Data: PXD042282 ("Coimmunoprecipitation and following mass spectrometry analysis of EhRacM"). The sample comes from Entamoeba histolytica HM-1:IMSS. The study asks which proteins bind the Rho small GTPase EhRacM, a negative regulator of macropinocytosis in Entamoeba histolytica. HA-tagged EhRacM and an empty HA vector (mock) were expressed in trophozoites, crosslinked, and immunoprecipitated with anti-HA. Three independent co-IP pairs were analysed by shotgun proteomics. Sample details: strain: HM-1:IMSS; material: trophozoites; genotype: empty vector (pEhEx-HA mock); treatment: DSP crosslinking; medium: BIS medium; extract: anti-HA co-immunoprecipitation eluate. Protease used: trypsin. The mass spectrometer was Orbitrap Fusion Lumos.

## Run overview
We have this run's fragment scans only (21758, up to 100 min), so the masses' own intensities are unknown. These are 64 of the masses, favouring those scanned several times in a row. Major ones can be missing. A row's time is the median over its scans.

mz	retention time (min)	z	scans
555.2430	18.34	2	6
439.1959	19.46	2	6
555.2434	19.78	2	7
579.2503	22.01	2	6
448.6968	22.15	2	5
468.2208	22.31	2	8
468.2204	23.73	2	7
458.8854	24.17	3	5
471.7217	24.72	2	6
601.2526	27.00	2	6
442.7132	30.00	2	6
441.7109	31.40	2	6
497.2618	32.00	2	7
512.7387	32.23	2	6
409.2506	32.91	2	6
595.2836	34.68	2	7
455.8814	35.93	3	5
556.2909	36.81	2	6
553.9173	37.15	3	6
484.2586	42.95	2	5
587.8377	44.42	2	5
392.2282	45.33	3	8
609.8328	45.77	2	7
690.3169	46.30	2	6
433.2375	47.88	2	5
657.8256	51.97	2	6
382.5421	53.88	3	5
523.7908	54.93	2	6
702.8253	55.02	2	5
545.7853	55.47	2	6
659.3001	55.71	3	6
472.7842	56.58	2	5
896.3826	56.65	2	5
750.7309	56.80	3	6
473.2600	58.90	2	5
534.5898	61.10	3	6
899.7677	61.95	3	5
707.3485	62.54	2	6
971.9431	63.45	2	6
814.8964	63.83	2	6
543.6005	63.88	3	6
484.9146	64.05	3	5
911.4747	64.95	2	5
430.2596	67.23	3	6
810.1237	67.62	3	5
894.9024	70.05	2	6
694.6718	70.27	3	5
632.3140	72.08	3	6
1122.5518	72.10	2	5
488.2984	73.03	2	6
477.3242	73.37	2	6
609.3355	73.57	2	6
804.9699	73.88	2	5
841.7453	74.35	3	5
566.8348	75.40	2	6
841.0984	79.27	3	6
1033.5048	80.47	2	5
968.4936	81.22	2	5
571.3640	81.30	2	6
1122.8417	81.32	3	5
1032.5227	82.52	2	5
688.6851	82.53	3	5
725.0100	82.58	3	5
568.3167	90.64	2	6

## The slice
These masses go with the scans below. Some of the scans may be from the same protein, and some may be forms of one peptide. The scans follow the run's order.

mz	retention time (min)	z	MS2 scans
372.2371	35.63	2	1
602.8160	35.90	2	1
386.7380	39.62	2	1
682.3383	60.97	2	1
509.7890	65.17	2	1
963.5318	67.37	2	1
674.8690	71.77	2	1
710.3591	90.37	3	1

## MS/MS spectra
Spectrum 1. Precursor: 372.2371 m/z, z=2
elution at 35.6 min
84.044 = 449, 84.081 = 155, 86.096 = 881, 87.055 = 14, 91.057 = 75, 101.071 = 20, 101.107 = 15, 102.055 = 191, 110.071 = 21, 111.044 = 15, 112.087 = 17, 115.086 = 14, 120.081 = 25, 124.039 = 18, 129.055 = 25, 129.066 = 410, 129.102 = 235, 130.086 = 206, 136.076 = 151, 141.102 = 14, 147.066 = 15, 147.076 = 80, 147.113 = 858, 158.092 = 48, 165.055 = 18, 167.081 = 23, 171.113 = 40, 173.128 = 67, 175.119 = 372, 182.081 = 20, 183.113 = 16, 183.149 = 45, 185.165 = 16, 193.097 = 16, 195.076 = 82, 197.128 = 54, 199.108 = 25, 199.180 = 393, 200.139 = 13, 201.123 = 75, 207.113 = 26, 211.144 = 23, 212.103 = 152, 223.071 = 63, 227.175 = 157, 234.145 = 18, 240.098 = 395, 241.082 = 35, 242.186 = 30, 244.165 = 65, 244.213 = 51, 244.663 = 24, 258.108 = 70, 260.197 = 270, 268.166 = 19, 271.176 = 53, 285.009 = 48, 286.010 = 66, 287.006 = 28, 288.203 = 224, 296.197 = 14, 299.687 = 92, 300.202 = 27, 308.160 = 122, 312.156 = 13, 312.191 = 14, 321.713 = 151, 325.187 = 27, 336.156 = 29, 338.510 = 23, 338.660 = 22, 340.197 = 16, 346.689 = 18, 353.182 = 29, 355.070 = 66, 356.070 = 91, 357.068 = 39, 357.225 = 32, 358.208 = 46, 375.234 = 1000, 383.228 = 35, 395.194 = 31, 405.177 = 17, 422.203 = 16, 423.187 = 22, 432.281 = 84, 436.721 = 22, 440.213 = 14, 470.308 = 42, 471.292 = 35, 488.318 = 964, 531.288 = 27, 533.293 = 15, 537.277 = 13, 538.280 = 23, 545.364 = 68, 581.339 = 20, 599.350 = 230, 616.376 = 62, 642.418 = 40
Ion assignments:
* 147.113 = y1
* 260.197 = y2
* 432.281 = y4
* 545.364 = y5
* 642.418 = y6
* 321.713 = y6 2+
* 199.108 = b2
* 312.191 = b3
* 129.102 = y1-H2O
* 130.086 = y1-NH3
* 242.186 = y2-H2O
* 171.113 = a2
* 383.228 = PITA internal
* 84.081 = Imm-K-NH3
* 86.096 = Imm-L/I
* 101.107 = Imm-K
Plausible peptides: {"TPITAIK": "95%"}
Protein: 60S ribosomal protein L7, putative (EHI_141990, C4LW44)

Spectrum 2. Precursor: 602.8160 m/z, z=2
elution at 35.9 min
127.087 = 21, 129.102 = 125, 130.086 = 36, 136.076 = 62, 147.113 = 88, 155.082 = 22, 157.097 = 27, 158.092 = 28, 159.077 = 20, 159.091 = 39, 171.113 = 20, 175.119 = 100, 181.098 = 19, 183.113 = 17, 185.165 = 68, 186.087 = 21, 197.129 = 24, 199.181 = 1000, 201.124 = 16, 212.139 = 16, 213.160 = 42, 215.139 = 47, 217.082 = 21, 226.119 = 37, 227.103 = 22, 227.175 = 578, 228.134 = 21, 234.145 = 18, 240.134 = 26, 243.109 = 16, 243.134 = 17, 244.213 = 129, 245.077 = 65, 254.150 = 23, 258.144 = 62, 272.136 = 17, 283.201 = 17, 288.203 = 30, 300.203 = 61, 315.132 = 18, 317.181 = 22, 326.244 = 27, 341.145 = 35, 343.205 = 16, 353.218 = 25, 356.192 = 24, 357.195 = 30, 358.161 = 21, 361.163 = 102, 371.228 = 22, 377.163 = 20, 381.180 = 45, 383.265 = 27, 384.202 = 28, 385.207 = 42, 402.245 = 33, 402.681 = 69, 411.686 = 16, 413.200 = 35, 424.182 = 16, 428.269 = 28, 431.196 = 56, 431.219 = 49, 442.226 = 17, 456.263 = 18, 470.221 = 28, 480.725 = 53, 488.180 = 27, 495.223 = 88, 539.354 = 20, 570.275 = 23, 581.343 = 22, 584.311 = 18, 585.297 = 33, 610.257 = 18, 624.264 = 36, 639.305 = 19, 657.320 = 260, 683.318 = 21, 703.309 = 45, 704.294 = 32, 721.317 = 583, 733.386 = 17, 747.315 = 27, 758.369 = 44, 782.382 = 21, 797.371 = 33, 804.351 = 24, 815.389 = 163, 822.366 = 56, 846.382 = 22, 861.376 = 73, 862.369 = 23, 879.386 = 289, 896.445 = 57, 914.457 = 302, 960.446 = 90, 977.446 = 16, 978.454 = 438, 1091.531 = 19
Ion assignments:
* 147.113 = y1
* 234.145 = y2
* 381.180 = y3
* 495.223 = y4
* 624.264 = y5
* 721.317 = y6
* 361.163 = y6 2+
* 822.366 = y7
* 411.686 = y7 2+
* 879.386 = y8
* 978.454 = y9
* 1091.531 = y10
* 227.175 = b2
* 326.244 = b3
* 383.265 = b4
* 129.102 = y1-H2O
* 130.086 = y1-NH3
* 317.181 = y3-CH4SO
* 657.320 = y6-CH4SO
* 703.309 = y6-H2O
* 704.294 = y6-NH3
* 758.369 = y7-CH4SO
* 804.351 = y7-H2O
* 402.681 = y7-H2O 2+
* 815.389 = y8-CH4SO
* 861.376 = y8-H2O
* 862.369 = y8-NH3
* 431.196 = y8-H2O 2+
* 914.457 = y9-CH4SO
* 960.446 = y9-H2O
* 480.725 = y9-H2O 2+
* 199.181 = a2
* 157.097 = VG internal
* 159.077 = GT internal
* 185.165 = IV-CO internal
* 213.160 = IV internal
* 227.103 = PE internal
* 240.134 = VGT-H2O internal
* 258.144 = VGT internal
* 341.145 = PEN internal
* 371.228 = IVGT internal
* 488.180 = PENM[+15.9949] internal
Plausible peptides: {"IIVGTPENM[+15.9949]SK": "99%"}
Protein: 60S ribosomal protein L7, putative (EHI_141990, C4LW44)

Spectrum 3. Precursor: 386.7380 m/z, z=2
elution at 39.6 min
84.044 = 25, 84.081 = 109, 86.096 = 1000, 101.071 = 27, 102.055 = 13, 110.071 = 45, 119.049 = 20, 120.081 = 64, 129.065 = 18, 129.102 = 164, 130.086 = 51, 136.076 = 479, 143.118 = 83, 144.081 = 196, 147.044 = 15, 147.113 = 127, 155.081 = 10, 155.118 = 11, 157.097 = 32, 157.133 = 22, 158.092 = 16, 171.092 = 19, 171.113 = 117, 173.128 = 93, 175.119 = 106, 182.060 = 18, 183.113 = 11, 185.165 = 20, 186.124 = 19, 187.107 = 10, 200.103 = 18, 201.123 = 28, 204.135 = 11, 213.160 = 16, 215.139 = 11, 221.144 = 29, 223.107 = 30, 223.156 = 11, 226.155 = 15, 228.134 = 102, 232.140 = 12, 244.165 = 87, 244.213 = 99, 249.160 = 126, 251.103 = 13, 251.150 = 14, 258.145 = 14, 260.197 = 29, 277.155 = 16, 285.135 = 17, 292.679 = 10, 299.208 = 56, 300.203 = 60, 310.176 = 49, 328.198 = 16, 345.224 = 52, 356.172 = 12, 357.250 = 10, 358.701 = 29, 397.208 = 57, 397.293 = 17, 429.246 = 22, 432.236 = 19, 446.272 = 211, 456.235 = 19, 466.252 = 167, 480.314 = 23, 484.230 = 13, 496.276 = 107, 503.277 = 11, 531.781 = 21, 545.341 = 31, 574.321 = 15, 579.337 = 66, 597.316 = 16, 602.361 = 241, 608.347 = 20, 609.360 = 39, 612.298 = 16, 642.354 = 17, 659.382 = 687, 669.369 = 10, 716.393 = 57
Ion assignments:
* 175.119 = y1
* 345.224 = y3
* 446.272 = y4
* 545.341 = y5
* 602.361 = y6
* 659.382 = y7
* 171.113 = b2
* 228.134 = b3
* 158.092 = y1-NH3
* 328.198 = y3-NH3
* 429.246 = y4-NH3
* 292.679 = y6-H2O 2+
* 642.354 = y7-NH3
* 143.118 = a2
* 129.102 = GV-CO internal
* 157.097 = GV internal
* 173.128 = VT-CO internal
* 183.113 = VT-H2O internal
* 201.123 = VT internal
* 258.145 = GVT internal
* 86.096 = Imm-L/I
Plausible peptides: {"LGGVTGLR": "99%"}
Protein: 60S ribosomal protein L7, putative (EHI_141990, C4LW44)

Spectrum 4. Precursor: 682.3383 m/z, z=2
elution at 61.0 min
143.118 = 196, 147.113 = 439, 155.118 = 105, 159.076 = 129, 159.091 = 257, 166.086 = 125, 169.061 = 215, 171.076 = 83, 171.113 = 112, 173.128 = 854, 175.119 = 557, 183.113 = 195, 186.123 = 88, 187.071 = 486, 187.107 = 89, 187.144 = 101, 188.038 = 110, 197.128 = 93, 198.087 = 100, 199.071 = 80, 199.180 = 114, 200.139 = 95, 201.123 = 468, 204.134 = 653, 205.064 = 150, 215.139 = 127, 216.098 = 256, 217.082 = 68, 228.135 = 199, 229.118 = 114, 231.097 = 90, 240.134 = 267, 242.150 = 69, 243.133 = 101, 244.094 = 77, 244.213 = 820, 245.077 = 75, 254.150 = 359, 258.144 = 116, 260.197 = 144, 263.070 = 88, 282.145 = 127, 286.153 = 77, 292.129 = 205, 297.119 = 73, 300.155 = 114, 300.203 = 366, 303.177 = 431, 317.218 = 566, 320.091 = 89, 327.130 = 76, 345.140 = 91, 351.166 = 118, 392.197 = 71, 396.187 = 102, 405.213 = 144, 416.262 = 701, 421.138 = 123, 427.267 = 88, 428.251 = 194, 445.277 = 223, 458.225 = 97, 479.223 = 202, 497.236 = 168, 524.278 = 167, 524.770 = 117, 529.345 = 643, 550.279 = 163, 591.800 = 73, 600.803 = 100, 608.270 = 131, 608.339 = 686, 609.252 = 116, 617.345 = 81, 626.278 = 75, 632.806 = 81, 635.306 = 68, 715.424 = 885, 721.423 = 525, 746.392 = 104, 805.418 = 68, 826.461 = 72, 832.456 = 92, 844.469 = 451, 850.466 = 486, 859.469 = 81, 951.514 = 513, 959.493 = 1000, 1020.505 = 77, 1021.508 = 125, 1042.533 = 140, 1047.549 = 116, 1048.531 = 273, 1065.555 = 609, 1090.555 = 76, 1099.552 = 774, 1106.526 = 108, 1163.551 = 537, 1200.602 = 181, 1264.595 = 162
Ion assignments:
* 175.119 = y1
* 303.177 = y2
* 416.262 = y3
* 529.345 = y4
* 715.424 = y5
* 844.469 = y6
* 959.493 = y7
* 1106.526 = y8
* 1163.551 = y9
* 1264.595 = y10
* 632.806 = y10 2+
* 201.123 = b2
* 258.144 = b3
* 286.153 = y2-NH3
* 826.461 = y6-H2O
* 1042.533 = y8-CH4SO
* 1099.552 = y9-CH4SO
* 1200.602 = y10-CH4SO
* 600.803 = y10-CH4SO 2+
* 183.113 = b2-H2O
* 240.134 = b3-H2O
* 173.128 = a2
* 320.091 = GM[+15.9949]D internal
* 421.138 = TGM[+15.9949]D internal
* 159.091 = Imm-W
Plausible peptides: {"VTGM[+15.9949]DEWLLQR": "99%"}
Protein: 60S ribosomal protein L7, putative (EHI_141990, C4LW44)
Likely also present: EGINTEIYQLGK, charge 2, m/z 682.86; its peaks: y1 147.113, b2 187.071, y2 204.134, b3 300.155, y3 317.218, y4 445.277, y5 608.339, y6 721.423, y7 850.466, y8 951.514, y9 1065.555

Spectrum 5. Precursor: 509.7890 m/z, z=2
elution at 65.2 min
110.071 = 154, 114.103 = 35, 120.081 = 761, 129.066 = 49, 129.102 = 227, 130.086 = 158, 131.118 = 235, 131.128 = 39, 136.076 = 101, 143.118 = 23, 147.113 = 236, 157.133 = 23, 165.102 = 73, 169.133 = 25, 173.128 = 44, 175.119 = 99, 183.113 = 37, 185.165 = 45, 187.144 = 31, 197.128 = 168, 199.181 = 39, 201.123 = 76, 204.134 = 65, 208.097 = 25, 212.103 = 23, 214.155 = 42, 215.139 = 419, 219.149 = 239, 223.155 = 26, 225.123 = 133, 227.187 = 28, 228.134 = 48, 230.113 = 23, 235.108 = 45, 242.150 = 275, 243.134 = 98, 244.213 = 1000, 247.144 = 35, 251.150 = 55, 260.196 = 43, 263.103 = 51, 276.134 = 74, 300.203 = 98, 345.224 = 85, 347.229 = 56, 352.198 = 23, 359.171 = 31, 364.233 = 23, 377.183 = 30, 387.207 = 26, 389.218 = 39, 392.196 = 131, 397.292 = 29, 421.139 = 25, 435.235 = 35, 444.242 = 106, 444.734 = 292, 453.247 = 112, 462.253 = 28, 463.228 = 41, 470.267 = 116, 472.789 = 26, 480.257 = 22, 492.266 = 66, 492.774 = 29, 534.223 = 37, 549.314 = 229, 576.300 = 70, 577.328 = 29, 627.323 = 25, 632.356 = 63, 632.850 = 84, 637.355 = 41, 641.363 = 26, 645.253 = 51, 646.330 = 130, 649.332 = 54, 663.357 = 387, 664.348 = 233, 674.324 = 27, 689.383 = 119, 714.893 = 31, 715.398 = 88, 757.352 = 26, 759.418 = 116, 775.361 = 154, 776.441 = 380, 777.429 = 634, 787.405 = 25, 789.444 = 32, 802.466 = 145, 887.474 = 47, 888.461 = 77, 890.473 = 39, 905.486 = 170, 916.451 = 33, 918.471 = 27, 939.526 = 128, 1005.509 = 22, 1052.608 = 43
Ion assignments:
* 147.113 = y1
* 649.332 = y5
* 777.429 = y6
* 389.218 = y6 2+
* 905.486 = y7
* 453.247 = y7 2+
* 242.150 = b2
* 129.102 = y1-H2O
* 130.086 = y1-NH3
* 759.418 = y6-H2O
* 887.474 = y7-H2O
* 888.461 = y7-NH3
* 444.242 = y7-H2O 2+
* 444.734 = y7-NH3 2+
* 225.123 = b2-NH3
* 214.155 = a2
Plausible peptides: {"LQKMNKEK": "80%"}

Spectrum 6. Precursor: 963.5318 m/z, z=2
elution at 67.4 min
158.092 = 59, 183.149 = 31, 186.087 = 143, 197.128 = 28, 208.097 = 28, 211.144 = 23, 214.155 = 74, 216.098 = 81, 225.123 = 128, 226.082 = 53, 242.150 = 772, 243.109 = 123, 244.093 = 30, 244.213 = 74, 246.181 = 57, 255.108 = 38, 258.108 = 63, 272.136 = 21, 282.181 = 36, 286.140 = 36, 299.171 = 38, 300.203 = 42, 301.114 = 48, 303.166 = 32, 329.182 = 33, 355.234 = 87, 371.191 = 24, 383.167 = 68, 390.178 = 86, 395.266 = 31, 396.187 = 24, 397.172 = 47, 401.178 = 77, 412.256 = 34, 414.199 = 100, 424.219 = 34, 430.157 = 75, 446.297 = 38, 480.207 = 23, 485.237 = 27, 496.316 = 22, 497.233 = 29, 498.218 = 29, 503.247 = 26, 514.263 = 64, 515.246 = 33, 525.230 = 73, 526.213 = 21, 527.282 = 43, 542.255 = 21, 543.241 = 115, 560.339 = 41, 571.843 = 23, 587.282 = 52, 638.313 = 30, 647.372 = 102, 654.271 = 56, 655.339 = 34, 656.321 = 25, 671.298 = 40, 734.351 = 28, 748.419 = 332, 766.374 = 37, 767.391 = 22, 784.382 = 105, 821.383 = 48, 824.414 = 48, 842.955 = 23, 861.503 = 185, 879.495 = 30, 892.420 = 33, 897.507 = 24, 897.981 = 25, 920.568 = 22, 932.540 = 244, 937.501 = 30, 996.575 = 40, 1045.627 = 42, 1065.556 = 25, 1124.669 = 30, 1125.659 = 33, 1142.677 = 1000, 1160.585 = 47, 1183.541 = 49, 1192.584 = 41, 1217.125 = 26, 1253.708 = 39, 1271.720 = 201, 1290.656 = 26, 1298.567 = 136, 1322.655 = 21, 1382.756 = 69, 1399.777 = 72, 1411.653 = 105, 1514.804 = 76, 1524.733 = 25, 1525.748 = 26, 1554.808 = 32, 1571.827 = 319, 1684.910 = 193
Ion assignments:
* 246.181 = y2
* 446.297 = y4
* 560.339 = y5
* 647.372 = y6
* 748.419 = y7
* 861.503 = y8
* 932.540 = y9
* 1045.627 = y10
* 1142.677 = y11
* 571.843 = y11 2+
* 1271.720 = y12
* 1399.777 = y13
* 1514.804 = y14
* 1571.827 = y15
* 1684.910 = y16
* 842.955 = y16 2+
* 242.150 = b2
* 355.234 = b3
* 412.256 = b4
* 527.282 = b5
* 655.339 = b6
* 784.382 = b7
* 1065.556 = b10
* 1124.669 = y11-H2O
* 1125.659 = y11-NH3
* 1253.708 = y12-H2O
* 1382.756 = y13-NH3
* 1554.808 = y15-NH3
* 897.981 = y17-H2O 2+
* 225.123 = b2-NH3
* 638.313 = b6-NH3
* 766.374 = b7-H2O
* 214.155 = a2
* 183.149 = PI-CO internal
* 211.144 = PI internal
* 216.098 = DQ-CO internal
* 244.093 = DQ internal
* 258.108 = QE internal
* 282.181 = PIA internal
* 286.140 = IGD internal
* 299.171 = QIG internal
* 301.114 = GDQ internal
* 395.266 = PIAI internal
* 414.199 = QIGD internal
* 430.157 = GDQE internal
* 496.316 = PIAIT internal
Plausible peptides: {"IQIGDQEPIAITSNSIVK": "99%"}
Protein: 60S ribosomal protein L7, putative (EHI_141990, C4LW44)

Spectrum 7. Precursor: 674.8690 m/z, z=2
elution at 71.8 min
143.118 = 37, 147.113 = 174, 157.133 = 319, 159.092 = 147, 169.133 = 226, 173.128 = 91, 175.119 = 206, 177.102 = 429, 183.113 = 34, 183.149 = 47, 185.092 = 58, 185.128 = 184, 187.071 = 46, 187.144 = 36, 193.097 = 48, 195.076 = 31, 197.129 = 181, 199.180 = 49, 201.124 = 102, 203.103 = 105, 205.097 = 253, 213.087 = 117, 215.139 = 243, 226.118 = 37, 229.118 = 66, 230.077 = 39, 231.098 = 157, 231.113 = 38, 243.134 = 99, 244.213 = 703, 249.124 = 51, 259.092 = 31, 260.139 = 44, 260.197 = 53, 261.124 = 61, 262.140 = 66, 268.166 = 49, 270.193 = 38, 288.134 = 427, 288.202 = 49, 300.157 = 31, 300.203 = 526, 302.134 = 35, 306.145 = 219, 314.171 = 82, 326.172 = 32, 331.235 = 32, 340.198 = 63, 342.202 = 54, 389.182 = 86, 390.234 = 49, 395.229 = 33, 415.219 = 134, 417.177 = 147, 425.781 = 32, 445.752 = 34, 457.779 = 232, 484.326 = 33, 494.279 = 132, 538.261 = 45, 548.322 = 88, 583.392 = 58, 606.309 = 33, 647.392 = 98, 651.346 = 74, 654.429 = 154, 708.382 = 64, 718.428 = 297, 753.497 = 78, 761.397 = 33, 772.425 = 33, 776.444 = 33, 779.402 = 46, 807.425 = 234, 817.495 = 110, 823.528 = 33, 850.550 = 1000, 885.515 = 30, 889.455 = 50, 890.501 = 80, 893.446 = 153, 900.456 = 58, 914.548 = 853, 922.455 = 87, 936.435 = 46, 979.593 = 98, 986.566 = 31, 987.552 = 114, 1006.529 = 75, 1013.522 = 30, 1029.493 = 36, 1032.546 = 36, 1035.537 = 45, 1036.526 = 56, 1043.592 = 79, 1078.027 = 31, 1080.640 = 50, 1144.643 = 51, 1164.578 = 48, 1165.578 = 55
Ion assignments:
* 175.119 = y1
* 288.202 = y2
* 548.322 = y4
* 647.392 = y5
* 718.428 = y6
* 817.495 = y7
* 914.548 = y8
* 457.779 = y8 2+
* 1043.592 = y9
* 1144.643 = y10
* 205.097 = b2
* 306.145 = b3
* 270.193 = y2-H2O
* 484.326 = y4-CH4SO
* 583.392 = y5-CH4SO
* 654.429 = y6-CH4SO
* 753.497 = y7-CH4SO
* 850.550 = y8-CH4SO
* 425.781 = y8-CH4SO 2+
* 979.593 = y9-CH4SO
* 1080.640 = y10-CH4SO
* 288.134 = b3-H2O
* 417.177 = b4-H2O
* 177.102 = a2
* 268.166 = PVA internal
* 326.172 = EPV internal
Plausible peptides: {"GFTEPVAVM[+15.9949]LLR": "99%"}
Protein: 60S ribosomal protein L7, putative (EHI_141990, C4LW44)
Likely also present: AIELDPSDLTFK, charge 2, m/z 674.85; its peaks: y1 147.113, b2 185.128, b3 314.171, y3 395.229, y7 807.425, y8 922.455, y9 1035.537, y10 1164.578

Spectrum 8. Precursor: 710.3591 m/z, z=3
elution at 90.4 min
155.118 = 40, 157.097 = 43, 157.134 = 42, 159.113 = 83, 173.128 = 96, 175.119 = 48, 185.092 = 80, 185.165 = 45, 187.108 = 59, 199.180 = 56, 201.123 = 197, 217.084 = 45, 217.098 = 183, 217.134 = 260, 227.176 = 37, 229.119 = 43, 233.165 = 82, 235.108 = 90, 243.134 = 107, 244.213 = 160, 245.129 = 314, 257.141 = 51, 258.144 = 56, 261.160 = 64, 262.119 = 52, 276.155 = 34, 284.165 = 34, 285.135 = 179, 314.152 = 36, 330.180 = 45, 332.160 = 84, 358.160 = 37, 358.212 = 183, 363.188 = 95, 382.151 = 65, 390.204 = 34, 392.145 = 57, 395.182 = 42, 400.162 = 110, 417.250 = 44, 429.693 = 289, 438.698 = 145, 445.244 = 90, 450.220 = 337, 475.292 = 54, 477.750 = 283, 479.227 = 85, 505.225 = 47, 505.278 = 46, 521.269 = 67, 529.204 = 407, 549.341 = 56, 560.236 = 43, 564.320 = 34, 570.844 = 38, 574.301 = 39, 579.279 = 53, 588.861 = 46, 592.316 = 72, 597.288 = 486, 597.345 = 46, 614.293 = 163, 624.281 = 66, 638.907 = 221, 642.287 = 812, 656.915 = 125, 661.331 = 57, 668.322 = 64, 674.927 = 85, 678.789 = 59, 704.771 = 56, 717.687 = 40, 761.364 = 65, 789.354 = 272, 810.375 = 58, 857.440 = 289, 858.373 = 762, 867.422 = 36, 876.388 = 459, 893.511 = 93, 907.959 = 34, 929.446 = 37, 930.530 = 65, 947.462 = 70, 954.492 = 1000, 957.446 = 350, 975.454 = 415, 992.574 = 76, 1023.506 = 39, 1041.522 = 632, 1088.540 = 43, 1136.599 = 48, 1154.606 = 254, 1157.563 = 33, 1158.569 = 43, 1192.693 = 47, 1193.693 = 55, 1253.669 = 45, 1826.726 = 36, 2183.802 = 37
Ion assignments:
* 276.155 = y2
* 363.188 = y3
* 450.220 = y4
* 597.288 = y5
* 857.440 = y7
* 954.492 = y8
* 477.750 = y8 2+
* 1041.522 = y9
* 521.269 = y9 2+
* 1154.606 = y10
* 1253.669 = y11
* 285.135 = b2
* 400.162 = b3
* 529.204 = b4
* 642.287 = b5
* 789.354 = b6
* 395.182 = b6 2+
* 876.388 = b7
* 438.698 = b7 2+
* 975.454 = b8
* 1088.540 = b9
* 258.144 = y2-H2O
* 217.098 = y4-NH3 2+
* 579.279 = y5-H2O
* 1023.506 = y9-H2O
* 1136.599 = y10-H2O
* 382.151 = b3-H2O
* 624.281 = b5-H2O
* 858.373 = b7-H2O
* 429.693 = b7-H2O 2+
* 957.446 = b8-H2O
* 479.227 = b8-H2O 2+
* 1157.563 = b10-H2O
* 257.141 = a2
* 614.293 = a5
* 761.364 = a6
* 947.462 = a8
* 157.097 = SP-CO internal
* 159.113 = SV-CO internal
* 173.128 = LS-CO internal
* 185.092 = SP internal
* 187.108 = SV internal
* 201.123 = LS internal
* 217.134 = PF-CO internal
* 233.165 = IF-CO internal
* 235.108 = FS internal
* 243.134 = EI internal
* 245.129 = PF internal
* 261.160 = IF internal
* 314.152 = SPF-H2O internal
* 332.160 = SPF internal
* 358.160 = DEI internal
* 358.212 = PFI internal
* 390.204 = EIF internal
* 392.145 = FDE internal
* 445.244 = LSPF internal
* 505.278 = PFIF internal
* 592.316 = PFIFS internal
* 1158.569 = b10-H2O isotope
Plausible peptides: {"HFDEIFSVLSPFIFSSEK": "99%"}
Protein: 60S ribosomal protein L7, putative (EHI_141990, C4LW44)

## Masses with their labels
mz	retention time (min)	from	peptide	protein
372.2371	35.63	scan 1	TPITAIK	60S ribosomal protein L7, putative (C4LW44)
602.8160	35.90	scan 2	IIVGTPENM[+15.9949]SK	60S ribosomal protein L7, putative (C4LW44)
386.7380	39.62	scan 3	LGGVTGLR	60S ribosomal protein L7, putative (C4LW44)
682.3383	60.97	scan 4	VTGM[+15.9949]DEWLLQR	60S ribosomal protein L7, putative (C4LW44)
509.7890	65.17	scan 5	LQKMNKEK (uncertain)	-
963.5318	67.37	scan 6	IQIGDQEPIAITSNSIVK	60S ribosomal protein L7, putative (C4LW44)
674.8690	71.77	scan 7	GFTEPVAVM[+15.9949]LLR	60S ribosomal protein L7, putative (C4LW44)
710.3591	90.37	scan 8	HFDEIFSVLSPFIFSSEK	60S ribosomal protein L7, putative (C4LW44)

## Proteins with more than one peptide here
- Scans 1, 2, 3, 4, 6, 7 and 8: 7 peptides of 60S ribosomal protein L7, putative (EHI_141990, C4LW44). These scans cover residues 87-105, 124-134, 162-179, 204-221 and 230-248 of its 249 residues.